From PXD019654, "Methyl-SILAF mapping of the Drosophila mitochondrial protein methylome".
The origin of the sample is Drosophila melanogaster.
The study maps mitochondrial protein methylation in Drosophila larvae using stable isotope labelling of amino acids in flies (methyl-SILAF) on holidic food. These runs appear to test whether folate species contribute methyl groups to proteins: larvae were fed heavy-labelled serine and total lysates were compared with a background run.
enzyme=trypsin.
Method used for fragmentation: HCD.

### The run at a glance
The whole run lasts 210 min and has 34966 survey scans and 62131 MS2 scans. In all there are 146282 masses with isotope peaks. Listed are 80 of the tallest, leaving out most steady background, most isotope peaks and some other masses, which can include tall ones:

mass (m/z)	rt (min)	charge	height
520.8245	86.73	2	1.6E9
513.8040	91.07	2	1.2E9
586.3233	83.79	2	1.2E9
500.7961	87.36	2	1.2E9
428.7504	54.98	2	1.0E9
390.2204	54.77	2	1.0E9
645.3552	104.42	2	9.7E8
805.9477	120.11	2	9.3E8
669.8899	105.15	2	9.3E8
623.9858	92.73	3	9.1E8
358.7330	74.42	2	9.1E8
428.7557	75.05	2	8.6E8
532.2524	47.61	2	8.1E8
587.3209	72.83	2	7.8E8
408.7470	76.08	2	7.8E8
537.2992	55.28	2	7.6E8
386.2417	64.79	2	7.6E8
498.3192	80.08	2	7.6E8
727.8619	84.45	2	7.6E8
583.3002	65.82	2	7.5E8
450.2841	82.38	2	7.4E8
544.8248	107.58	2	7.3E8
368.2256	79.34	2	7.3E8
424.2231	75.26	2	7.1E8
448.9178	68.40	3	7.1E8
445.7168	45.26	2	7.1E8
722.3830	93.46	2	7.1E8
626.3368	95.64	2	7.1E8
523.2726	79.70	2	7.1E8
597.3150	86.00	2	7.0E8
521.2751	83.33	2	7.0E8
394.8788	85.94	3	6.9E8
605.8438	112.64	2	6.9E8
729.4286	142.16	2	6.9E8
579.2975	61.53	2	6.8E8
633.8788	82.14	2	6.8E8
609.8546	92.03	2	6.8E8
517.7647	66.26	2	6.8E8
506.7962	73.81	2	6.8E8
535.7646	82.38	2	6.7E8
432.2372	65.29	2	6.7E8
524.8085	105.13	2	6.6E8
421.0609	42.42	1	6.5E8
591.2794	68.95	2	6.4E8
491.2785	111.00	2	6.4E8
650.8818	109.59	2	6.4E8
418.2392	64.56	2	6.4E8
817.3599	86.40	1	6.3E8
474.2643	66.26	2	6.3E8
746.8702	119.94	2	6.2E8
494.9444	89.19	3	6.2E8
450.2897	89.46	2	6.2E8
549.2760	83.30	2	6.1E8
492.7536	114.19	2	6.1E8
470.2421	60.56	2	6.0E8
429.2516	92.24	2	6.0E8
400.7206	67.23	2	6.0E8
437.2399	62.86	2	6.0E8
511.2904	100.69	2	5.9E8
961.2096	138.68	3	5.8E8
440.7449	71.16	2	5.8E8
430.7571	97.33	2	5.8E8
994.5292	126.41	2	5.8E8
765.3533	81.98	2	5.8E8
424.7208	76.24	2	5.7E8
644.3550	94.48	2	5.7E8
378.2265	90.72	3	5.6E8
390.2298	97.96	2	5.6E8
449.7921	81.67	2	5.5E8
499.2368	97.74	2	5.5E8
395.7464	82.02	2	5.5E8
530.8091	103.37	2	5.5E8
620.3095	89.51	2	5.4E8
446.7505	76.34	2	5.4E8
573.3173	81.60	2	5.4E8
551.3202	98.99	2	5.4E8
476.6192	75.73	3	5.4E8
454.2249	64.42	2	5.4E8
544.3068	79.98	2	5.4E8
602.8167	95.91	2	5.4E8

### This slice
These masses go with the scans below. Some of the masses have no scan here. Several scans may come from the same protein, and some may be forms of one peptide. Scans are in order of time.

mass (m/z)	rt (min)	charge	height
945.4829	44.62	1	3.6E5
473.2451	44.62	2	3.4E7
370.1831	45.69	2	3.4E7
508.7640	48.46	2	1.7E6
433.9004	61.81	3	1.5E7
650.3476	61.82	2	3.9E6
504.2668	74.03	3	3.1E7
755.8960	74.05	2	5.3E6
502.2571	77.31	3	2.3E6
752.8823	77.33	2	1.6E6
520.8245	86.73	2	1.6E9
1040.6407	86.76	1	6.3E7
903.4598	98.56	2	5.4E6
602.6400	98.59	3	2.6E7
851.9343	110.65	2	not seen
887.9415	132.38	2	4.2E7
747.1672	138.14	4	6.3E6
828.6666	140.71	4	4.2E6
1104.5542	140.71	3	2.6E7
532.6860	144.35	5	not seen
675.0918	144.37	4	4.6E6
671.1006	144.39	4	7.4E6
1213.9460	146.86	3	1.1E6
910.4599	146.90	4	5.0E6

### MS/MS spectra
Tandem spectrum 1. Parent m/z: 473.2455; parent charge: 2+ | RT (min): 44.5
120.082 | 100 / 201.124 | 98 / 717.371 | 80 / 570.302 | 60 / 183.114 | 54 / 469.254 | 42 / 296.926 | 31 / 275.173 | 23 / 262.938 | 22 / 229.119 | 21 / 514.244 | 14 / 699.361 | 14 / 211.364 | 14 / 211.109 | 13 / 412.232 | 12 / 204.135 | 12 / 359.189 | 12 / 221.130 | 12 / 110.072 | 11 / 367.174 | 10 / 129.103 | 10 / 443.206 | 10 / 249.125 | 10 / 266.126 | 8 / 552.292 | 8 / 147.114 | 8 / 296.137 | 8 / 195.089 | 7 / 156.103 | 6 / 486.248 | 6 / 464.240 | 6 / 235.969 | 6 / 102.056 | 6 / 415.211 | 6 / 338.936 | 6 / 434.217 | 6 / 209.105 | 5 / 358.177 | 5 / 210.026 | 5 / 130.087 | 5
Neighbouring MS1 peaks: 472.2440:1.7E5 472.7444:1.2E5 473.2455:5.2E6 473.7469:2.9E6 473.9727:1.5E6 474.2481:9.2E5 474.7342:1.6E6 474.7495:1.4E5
ID: EVFTGHAGK
Reliability: near certain, 99%
Protein: ATP synthase subunit beta, mitochondrial (ATPsynbeta, Q05825)
Explained peaks:
- F immonium, 120.08
- a2, 201.12
- y7, 717.37
- y6, 570.30
- y5, 469.25
- y3, 275.17
- b2, 229.12
- y7-H2O, 699.36
- b2-H2O, 211.11
- y4, 412.23
- y2, 204.14
- y7^2, 359.19
- internal FT-CO, 221.13
- H immonium, 110.07
- internal TGHA, 367.17
- y1-H2O, 129.10
- internal FTGH, 443.21
- internal FT, 249.13
- internal GHA, 266.13
- y6-H2O, 552.29
- y1, 147.11
- internal TGH, 296.14
- internal GH, 195.09
- parent-H2O^2, 464.24
- a1, 102.06
- internal HA, 209.11
- b3-H2O, 358.18
- y1-NH3, 130.09

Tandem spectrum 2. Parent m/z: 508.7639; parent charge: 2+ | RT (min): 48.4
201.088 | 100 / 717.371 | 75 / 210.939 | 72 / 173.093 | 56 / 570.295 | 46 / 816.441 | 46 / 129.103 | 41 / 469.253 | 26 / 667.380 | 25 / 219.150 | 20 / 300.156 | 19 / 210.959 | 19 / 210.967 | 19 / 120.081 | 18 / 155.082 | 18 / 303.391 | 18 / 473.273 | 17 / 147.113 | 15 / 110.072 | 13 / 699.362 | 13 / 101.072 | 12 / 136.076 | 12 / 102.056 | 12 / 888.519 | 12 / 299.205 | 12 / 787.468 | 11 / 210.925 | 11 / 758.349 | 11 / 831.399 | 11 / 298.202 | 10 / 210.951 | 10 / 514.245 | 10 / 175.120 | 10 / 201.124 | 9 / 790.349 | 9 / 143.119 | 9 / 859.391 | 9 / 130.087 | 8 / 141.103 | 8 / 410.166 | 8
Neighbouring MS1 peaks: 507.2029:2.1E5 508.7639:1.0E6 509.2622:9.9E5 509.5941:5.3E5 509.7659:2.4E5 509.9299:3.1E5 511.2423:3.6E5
Against scan 1, the neutral mass is about 71.04 Da heavier. Recurring here: scan 1's y1, y5 and y7. Shifted by that mass: scan 1's b2 to 300.16 (b3 here).
ID: AEVFTGHAGK
Reliability: near certain, 99%
Protein: ATP synthase subunit beta, mitochondrial (ATPsynbeta, Q05825)
Explained peaks:
- b2, 201.09
- y7, 717.37
- a2, 173.09
- y8, 816.44
- y1-H2O, 129.10
- y5, 469.25
- b3, 300.16
- F immonium, 120.08
- y1, 147.11
- H immonium, 110.07
- y7-H2O, 699.36
- E immonium, 102.06
- y1-NH3, 130.09

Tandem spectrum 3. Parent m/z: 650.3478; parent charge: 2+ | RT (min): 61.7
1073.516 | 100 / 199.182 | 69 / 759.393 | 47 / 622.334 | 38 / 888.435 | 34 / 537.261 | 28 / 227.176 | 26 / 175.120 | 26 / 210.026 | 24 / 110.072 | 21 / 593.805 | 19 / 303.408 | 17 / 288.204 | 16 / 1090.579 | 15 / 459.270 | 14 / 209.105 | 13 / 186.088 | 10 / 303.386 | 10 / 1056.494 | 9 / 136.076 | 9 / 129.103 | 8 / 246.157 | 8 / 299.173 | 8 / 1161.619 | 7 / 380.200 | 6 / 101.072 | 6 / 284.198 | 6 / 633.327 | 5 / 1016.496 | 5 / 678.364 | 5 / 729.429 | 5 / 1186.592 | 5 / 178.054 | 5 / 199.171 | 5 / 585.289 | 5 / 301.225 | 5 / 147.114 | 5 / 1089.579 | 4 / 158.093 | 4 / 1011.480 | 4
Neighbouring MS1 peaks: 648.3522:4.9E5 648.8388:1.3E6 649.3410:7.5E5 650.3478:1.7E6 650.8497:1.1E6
ID: IIGQEHYNVAR
Reliability: near certain, 99%
Protein: ATP synthase subunit beta, mitochondrial (ATPsynbeta, Q05825)
Explained peaks:
- y9, 1073.52
- a2, 199.18
- y6, 759.39
- y5, 622.33
- y7, 888.44
- y9^2, 537.26
- b2, 227.18
- y1, 175.12
- H immonium, 110.07
- y10^2, 593.81
- y4, 459.27
- internal GQ, 186.09
- y9-NH3, 1056.49
- Y immonium, 136.08
- y2, 246.16
- internal IGQ, 299.17
- y6^2, 380.20
- Q immonium, 101.07
- b3, 284.20
- y8, 1016.50
- b6, 678.36
- y10, 1186.59
- y10-NH3^2, 585.29
- y1-NH3, 158.09

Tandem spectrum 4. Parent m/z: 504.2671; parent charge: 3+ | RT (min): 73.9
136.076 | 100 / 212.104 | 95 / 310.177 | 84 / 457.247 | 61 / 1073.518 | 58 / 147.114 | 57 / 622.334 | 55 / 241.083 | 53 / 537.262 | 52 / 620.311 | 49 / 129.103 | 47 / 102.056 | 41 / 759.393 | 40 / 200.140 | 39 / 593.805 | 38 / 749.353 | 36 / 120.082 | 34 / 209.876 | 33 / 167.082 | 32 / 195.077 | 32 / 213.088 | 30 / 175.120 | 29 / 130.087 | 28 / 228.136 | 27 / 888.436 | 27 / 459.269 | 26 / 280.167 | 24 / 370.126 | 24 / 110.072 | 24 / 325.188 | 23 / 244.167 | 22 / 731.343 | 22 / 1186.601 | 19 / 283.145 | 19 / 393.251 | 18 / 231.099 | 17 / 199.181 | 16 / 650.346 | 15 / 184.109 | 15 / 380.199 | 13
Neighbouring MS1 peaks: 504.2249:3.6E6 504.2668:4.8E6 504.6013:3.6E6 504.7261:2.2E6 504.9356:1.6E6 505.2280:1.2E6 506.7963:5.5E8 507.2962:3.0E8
Compared with scan 3, the neutral mass is about 211.10 Da heavier. Shared peaks include that scan's y5, y6, y6^2, y7, y9, y9^2, y10 and y10^2.
ID: PNIIGQEHYNVAR
Reliability: near certain, 99%
Protein: ATP synthase subunit beta, mitochondrial (ATPsynbeta, Q05825)
Explained peaks:
- Y immonium, 136.08
- b2, 212.10
- y9, 1073.52
- y5, 622.33
- y9^2, 537.26
- E immonium, 102.06
- y6, 759.39
- internal NI-CO, 200.14
- y10^2, 593.81
- b2-NH3, 195.08
- y1, 175.12
- internal NI, 228.14
- y7, 888.44
- y4, 459.27
- H immonium, 110.07
- b3, 325.19
- y10, 1186.60
- y11^2, 650.35
- a2, 184.11
- y6^2, 380.20

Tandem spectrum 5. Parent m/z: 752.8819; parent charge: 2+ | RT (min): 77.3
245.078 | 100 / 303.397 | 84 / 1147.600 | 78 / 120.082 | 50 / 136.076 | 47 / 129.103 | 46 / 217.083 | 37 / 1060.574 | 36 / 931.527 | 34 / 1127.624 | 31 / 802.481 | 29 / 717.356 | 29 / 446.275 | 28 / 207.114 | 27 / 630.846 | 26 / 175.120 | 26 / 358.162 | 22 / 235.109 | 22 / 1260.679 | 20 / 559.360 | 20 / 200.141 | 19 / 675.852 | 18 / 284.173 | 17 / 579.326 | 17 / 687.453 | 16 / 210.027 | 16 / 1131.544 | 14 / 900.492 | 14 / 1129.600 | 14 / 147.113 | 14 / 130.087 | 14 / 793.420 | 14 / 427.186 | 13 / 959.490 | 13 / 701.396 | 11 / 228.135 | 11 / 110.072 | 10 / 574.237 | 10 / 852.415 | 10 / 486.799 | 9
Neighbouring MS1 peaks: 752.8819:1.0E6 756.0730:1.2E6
ID: DELSEEDKLTVAR
Reliability: near certain, 99%
Protein: ATP synthase subunit beta, mitochondrial (ATPsynbeta, Q05825)
Explained peaks:
- b2, 245.08
- y10, 1147.60
- a2, 217.08
- y9, 1060.57
- y8, 931.53
- y7, 802.48
- y4, 446.28
- y11^2, 630.85
- y1, 175.12
- b3, 358.16
- y11, 1260.68
- y5, 559.36
- y6, 687.45
- y10-H2O, 1129.60
- b4-H2O, 427.19
- b5, 574.24

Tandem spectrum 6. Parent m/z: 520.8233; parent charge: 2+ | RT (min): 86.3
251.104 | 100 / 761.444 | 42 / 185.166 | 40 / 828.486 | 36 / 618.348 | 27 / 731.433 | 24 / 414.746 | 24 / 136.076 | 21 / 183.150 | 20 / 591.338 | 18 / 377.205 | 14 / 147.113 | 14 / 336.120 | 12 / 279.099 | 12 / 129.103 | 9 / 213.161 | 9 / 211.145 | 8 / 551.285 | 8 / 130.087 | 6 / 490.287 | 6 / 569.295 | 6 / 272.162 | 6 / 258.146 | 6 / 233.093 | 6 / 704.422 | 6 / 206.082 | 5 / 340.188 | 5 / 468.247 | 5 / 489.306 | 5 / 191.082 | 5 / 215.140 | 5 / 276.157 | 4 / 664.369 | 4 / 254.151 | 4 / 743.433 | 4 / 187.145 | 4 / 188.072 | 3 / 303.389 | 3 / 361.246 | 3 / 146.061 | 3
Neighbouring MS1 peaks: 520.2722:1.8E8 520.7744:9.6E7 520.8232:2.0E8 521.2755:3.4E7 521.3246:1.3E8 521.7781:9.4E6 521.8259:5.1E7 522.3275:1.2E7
ID: LVPLEQTIK
Reliability: near certain, 99%
Protein: ATP synthase subunit beta, mitochondrial (ATPsynbeta, Q05825)
Explained peaks:
- a2, 185.17
- y7, 828.49
- y5, 618.35
- y6, 731.43
- y7^2, 414.75
- y1, 147.11
- y1-H2O, 129.10
- b2, 213.16
- y1-NH3, 130.09
- internal PLEQT, 569.30
- internal PLE, 340.19
- internal PLEQ, 468.25
- y4, 489.31
- y3, 361.25

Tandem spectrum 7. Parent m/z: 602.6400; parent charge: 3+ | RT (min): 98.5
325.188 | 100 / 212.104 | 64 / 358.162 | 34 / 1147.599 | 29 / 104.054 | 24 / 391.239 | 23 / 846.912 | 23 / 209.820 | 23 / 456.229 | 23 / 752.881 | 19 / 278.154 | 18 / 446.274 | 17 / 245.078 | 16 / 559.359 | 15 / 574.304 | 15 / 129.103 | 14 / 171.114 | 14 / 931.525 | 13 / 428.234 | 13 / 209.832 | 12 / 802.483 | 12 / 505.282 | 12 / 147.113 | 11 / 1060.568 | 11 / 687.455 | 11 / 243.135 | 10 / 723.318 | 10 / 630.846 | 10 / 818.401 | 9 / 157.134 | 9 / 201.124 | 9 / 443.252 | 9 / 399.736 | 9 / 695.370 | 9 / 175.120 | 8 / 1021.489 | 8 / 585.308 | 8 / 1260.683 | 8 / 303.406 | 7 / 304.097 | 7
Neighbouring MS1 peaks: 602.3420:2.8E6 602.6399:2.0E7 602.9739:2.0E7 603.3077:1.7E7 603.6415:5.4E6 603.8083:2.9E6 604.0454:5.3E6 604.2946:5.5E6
Relative to scan 5, this peptide measures about 301.15 Da heavier. The peaks in common include scan 5's y5, y6, y7, y8, y9, y10, y11 and y11^2.
ID: LGMDELSEEDKLTVAR
Reliability: near certain, 99%
Protein: ATP synthase subunit beta, mitochondrial (ATPsynbeta, Q05825)
Explained peaks:
- internal DEL, 358.16
- y10, 1147.60
- M immonium, 104.05
- y15^2, 846.91
- y13^2, 752.88
- y4, 446.27
- y5, 559.36
- y10^2, 574.30
- b2, 171.11
- y8, 931.53
- y7, 802.48
- y9, 1060.57
- y6, 687.46
- y11^2, 630.85
- y14^2, 818.40
- y12^2, 695.37
- y1, 175.12
- y11, 1260.68
- internal GMD, 304.10

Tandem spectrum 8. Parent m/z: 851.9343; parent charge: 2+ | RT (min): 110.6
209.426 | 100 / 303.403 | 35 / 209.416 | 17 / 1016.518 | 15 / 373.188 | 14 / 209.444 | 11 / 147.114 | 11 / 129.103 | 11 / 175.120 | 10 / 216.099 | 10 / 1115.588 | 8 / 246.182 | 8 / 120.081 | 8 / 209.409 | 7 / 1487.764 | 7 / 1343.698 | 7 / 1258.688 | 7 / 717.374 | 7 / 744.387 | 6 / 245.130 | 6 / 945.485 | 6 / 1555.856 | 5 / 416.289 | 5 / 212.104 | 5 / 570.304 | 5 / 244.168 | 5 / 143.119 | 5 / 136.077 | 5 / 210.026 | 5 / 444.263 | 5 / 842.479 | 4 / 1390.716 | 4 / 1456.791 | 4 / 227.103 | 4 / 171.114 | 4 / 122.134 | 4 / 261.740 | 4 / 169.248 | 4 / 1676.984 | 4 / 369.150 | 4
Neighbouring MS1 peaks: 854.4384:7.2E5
Compared with scan 1, this peptide measures about 757.38 Da heavier. Shared peaks include scan 1's y1, y6 and y7.
ID: SQPFQVAEVFTGHAGK
Reliability: near certain, 99%
Protein: ATP synthase subunit beta, mitochondrial (ATPsynbeta, Q05825)
Explained peaks:
- y10, 1016.52
- internal QPF, 373.19
- y1, 147.11
- y1-H2O, 129.10
- b2, 216.10
- y11, 1115.59
- F immonium, 120.08
- y14, 1487.76
- y7, 717.37
- y14^2, 744.39
- y9, 945.49
- y6, 570.30
- y13, 1390.72

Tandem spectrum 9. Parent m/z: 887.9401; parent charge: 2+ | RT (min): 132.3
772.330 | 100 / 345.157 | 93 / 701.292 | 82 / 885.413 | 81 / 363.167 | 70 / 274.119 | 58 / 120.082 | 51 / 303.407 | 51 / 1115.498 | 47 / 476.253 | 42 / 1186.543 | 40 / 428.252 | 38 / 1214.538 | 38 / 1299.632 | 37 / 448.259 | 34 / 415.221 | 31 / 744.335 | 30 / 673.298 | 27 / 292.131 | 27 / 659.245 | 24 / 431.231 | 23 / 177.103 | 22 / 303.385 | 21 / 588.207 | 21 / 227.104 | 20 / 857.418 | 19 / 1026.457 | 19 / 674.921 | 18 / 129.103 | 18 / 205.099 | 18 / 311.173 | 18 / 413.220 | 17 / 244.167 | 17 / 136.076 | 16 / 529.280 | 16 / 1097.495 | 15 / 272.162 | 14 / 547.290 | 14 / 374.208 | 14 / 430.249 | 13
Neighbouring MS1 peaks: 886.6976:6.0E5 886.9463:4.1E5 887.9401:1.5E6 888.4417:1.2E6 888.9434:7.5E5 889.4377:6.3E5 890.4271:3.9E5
ID: GFSAILAGDYDHLPEVA
Reliability: very likely, 90%
Protein: ATP synthase subunit beta, mitochondrial (ATPsynbeta, Q05825)
Explained peaks:
- b4-H2O, 345.16
- b4, 363.17
- b3-H2O, 274.12
- F immonium, 120.08
- y10, 1115.50
- b5, 476.25
- y11, 1186.54
- y12, 1299.63
- a5, 448.26
- y4, 415.22
- b3, 292.13
- a2, 177.10
- internal PE, 227.10
- b2, 205.10
- Y immonium, 136.08
- y10-H2O, 1097.50
- internal SAI, 272.16

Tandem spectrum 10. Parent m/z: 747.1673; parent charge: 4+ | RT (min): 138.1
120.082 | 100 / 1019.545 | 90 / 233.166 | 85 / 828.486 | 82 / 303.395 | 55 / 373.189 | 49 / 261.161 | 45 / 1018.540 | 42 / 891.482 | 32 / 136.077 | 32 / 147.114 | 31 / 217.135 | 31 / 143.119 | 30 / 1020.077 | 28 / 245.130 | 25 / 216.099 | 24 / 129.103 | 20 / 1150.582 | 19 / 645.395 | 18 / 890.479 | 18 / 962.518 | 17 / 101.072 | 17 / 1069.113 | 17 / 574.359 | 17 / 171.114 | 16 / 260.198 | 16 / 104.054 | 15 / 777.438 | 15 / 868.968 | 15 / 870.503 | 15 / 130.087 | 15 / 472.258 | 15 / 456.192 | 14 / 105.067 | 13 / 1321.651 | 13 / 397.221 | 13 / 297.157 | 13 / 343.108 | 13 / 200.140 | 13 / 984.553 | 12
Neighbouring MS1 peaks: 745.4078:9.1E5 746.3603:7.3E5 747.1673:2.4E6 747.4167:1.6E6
ID: FLSQPFQVAEVFTGHAGKLVPLEQTIK with an M+1 precursor
Reliability: toss-up, 60%
Competing matches: anything else (toss-up, 40%)
Protein: ATP synthase subunit beta, mitochondrial (ATPsynbeta, Q05825), if the peptide is right
Explained peaks:
- F immonium, 120.08
- b9 iso1, 1019.55
- a2, 233.17
- y7, 828.49
- internal QPF, 373.19
- b2, 261.16
- b9, 1018.54
- y1, 147.11
- y1-H2O, 129.10
- Q immonium, 101.07
- y20^2, 1069.11
- y2, 260.20
- y1-NH3, 130.09
- internal PFQV, 472.26

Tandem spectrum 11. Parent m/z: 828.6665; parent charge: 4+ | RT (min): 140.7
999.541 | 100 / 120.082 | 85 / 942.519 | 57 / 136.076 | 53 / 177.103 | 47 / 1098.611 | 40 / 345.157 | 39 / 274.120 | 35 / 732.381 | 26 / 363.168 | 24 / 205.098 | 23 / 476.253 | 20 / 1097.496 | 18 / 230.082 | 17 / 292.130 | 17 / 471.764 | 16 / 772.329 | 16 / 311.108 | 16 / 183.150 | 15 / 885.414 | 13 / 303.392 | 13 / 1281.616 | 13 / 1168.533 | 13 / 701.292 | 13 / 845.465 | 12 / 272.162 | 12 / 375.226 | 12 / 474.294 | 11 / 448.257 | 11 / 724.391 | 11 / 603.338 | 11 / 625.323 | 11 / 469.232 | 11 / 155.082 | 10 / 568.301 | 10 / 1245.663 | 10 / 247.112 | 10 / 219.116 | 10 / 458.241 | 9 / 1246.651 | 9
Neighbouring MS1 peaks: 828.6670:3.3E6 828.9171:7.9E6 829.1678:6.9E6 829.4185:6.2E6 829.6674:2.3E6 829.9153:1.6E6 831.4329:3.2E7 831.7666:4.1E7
Against scan 9, the neutral mass is about 1536.77 Da heavier. Recurring here: that scan's b2, b3, b4 and b5.
ID: GFSAILAGDYDHLPEVAFYM[Oxidation]VGPIEEVVEK
Reliability: very likely, 90%
Protein: ATP synthase subunit beta, mitochondrial (ATPsynbeta, Q05825)
Explained peaks:
- y9, 999.54
- F immonium, 120.08
- y8, 942.52
- Y immonium, 136.08
- a2, 177.10
- y10, 1098.61
- b4-H2O, 345.16
- b3-H2O, 274.12
- y6, 732.38
- b4, 363.17
- b2, 205.10
- b5, 476.25
- b3, 292.13
- y8^2, 471.76
- internal YM[Oxidation], 311.11
- y7, 845.47
- internal SAI, 272.16
- y3, 375.23
- y4, 474.29
- a5, 448.26
- y5, 603.34
- internal PIEE, 469.23
- internal GP, 155.08
- internal PIEEV, 568.30
- internal M[Oxidation]V, 247.11
- internal M[Oxidation]V-CO, 219.12
- b5-H2O, 458.24

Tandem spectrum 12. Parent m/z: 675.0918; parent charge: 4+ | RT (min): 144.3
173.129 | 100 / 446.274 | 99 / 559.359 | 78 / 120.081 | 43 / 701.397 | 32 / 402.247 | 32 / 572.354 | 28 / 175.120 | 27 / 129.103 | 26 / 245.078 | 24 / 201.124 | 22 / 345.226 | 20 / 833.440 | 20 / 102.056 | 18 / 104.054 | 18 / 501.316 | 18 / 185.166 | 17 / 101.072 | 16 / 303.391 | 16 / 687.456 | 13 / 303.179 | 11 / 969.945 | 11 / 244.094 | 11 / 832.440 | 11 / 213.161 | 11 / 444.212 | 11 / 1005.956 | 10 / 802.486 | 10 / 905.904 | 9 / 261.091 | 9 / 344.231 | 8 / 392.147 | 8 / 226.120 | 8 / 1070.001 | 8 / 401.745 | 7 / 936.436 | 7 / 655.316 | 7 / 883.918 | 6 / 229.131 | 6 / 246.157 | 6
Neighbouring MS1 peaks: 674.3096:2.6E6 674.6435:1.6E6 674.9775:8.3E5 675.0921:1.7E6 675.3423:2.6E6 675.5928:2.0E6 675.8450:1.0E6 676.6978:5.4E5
ID: SLQDIIAILGMDELSEEDKLTVAR plus a calcium ion in place of two protons (+37.947 Da), site not determined
Reliability: toss-up, 40%
Competing matches: anything else (toss-up, 60%)
Protein: ATP synthase subunit beta, mitochondrial (ATPsynbeta, Q05825), if the peptide is right
Explained peaks:
- a2, 173.13
- y4, 446.27
- y5, 559.36
- y1, 175.12
- internal ED, 245.08
- b2, 201.12
- y3, 345.23
- E immonium, 102.06
- M immonium, 104.05
- Q immonium, 101.07
- y6, 687.46
- internal QD, 244.09
- b4, 444.21
- y7, 802.49
- y6^2, 344.23
- b19^2, 1070.00
- y7^2, 401.75
- y2-NH3, 229.13
- y2, 246.16

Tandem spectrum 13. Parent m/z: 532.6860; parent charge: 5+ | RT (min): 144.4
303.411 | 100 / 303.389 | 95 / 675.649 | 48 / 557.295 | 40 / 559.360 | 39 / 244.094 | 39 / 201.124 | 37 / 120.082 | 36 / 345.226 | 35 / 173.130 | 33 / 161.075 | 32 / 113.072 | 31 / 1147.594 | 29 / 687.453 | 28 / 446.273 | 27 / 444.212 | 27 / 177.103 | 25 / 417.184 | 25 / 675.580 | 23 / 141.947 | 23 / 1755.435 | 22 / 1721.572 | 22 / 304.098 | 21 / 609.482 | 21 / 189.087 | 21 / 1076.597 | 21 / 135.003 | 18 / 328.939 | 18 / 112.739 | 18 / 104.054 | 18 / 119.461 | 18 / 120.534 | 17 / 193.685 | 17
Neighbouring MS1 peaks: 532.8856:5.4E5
Against scan 7, this peptide measures about 853.50 Da heavier. Shared peaks include scan 7's y4, y5, y6 and y10.
ID: SLQDIIAILGMDELSEEDKLTVAR
Reliability: very likely, 90%
Protein: ATP synthase subunit beta, mitochondrial (ATPsynbeta, Q05825)
Explained peaks:
- b5, 557.30
- y5, 559.36
- b2, 201.12
- y3, 345.23
- a2, 173.13
- y10, 1147.59
- y6, 687.45
- y4, 446.27
- b4, 444.21
- internal LGMD, 417.18
- internal GMD, 304.10
- M immonium, 104.05

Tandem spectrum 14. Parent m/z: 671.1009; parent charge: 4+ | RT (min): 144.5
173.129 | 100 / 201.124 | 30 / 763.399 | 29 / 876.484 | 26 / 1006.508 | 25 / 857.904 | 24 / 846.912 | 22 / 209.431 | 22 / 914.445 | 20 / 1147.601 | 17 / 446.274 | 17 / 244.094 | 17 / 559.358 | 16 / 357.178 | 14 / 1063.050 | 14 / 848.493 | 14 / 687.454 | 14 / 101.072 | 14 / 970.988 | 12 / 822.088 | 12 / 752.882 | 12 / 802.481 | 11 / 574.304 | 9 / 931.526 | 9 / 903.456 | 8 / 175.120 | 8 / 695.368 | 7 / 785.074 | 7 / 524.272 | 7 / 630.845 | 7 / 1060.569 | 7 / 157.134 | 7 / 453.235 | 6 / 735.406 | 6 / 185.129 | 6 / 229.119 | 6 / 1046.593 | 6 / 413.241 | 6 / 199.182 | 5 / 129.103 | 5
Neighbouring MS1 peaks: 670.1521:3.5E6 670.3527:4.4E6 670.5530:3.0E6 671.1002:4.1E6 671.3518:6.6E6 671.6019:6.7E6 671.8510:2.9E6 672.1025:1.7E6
ID: not identified

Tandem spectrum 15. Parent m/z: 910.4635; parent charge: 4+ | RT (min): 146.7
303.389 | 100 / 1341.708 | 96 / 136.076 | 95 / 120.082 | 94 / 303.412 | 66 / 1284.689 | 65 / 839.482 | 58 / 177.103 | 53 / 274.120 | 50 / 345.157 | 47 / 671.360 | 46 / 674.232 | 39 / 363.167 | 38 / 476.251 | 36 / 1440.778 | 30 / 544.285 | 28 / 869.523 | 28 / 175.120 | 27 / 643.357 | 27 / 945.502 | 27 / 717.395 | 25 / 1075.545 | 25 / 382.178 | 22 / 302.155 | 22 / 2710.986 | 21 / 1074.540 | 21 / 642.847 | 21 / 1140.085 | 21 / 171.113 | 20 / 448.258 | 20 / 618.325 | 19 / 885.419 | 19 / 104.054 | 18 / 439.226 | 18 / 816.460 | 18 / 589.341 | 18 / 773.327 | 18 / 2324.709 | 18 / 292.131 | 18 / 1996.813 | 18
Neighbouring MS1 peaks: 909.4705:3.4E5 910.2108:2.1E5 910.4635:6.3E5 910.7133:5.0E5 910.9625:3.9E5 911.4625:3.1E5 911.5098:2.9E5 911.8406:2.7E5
ID: GFSAILAGDYDHLPEVAFYMVGPIEEVVEKADR with an M+1 precursor
Reliability: very likely, 90%
Protein: ATP synthase subunit beta, mitochondrial (ATPsynbeta, Q05825)
Explained peaks:
- y12, 1341.71
- Y immonium, 136.08
- F immonium, 120.08
- y11, 1284.69
- a2, 177.10
- b3-H2O, 274.12
- b4-H2O, 345.16
- y12^2, 671.36
- b4, 363.17
- b5, 476.25
- y13, 1440.78
- y1, 175.12
- y8, 945.50
- b8, 717.40
- y9 iso1, 1075.55
- internal AFY, 382.18
- y9, 1074.54
- y11^2, 642.85
- internal VA, 171.11
- a5, 448.26
- y5, 618.33
- M immonium, 104.05
- y7, 816.46
- b6, 589.34
- b3, 292.13

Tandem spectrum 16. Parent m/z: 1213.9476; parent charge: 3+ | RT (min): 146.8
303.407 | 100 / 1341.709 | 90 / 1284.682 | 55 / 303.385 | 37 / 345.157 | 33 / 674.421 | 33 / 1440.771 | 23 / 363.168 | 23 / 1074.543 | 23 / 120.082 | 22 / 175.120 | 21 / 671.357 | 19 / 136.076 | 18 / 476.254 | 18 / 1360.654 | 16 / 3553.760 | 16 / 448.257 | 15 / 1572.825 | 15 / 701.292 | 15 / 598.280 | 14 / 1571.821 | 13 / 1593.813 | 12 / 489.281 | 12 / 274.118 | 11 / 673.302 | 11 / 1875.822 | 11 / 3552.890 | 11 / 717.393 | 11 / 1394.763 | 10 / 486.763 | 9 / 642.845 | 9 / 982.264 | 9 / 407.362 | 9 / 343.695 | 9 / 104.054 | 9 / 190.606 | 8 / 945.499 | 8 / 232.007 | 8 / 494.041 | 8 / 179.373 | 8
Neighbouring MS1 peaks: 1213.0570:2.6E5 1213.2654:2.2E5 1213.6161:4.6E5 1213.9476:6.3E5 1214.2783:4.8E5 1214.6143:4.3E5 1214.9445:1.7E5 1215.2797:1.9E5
ID: GFSAILAGDYDHLPEVAFYMVGPIEEVVEKADR with an M+2 precursor
Reliability: very likely, 90%
Protein: ATP synthase subunit beta, mitochondrial (ATPsynbeta, Q05825)
Explained peaks:
- y12, 1341.71
- y11, 1284.68
- b4-H2O, 345.16
- y13, 1440.77
- b4, 363.17
- y9, 1074.54
- F immonium, 120.08
- y1, 175.12
- y12^2, 671.36
- Y immonium, 136.08
- b5, 476.25
- b13, 1360.65
- a5, 448.26
- y14 iso1, 1572.83
- y14, 1571.82
- y4, 489.28
- b3-H2O, 274.12
- b8, 717.39
- y11^2, 642.85
- M immonium, 104.05
- y8, 945.50

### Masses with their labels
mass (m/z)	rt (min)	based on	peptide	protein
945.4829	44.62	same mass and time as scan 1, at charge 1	EVFTGHAGK	ATPsynbeta
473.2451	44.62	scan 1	EVFTGHAGK	ATPsynbeta
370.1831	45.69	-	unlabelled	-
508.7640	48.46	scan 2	AEVFTGHAGK	ATPsynbeta
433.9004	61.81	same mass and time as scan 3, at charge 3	IIGQEHYNVAR	ATPsynbeta
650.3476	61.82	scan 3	IIGQEHYNVAR	ATPsynbeta
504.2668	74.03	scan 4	PNIIGQEHYNVAR	ATPsynbeta
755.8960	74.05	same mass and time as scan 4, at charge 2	PNIIGQEHYNVAR	ATPsynbeta
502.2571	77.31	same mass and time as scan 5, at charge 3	DELSEEDKLTVAR	ATPsynbeta
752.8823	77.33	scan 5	DELSEEDKLTVAR	ATPsynbeta
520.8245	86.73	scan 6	LVPLEQTIK	ATPsynbeta
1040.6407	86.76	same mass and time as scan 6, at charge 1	LVPLEQTIK	ATPsynbeta
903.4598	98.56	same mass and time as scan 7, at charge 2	LGMDELSEEDKLTVAR	ATPsynbeta
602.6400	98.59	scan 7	LGMDELSEEDKLTVAR	ATPsynbeta
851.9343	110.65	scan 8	SQPFQVAEVFTGHAGK	ATPsynbeta
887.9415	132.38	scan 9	GFSAILAGDYDHLPEVA	ATPsynbeta
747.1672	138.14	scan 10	FLSQPFQVAEVFTGHAGKLVPLEQTIK with an M+1 precursor (uncertain)	ATPsynbeta, if the peptide is right
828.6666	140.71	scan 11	GFSAILAGDYDHLPEVAFYM[Oxidation]VGPIEEVVEK	ATPsynbeta
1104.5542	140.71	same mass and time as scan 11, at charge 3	GFSAILAGDYDHLPEVAFYM[Oxidation]VGPIEEVVEK	ATPsynbeta
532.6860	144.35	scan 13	SLQDIIAILGMDELSEEDKLTVAR	ATPsynbeta
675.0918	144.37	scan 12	SLQDIIAILGMDELSEEDKLTVAR, carrying a calcium ion in place of two protons (+37.947 Da) at an undetermined site (only a guess)	ATPsynbeta, if the peptide is right
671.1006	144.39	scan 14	unlabelled	-
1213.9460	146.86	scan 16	GFSAILAGDYDHLPEVAFYMVGPIEEVVEKADR with an M+2 precursor	ATPsynbeta
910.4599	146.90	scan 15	GFSAILAGDYDHLPEVAFYMVGPIEEVVEKADR with an M+1 precursor	ATPsynbeta

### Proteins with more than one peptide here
- Scans 1, 2, 3, 4, 5, 6, 7, 8, 9, 11, 13, 15 and 16: 12 peptides of ATP synthase subunit beta, mitochondrial (ATPsynbeta, Q05825). These scans cover residues 387-399, 410-433 and 442-499 of its 505 residues. Scans 10 and 12 may belong here too.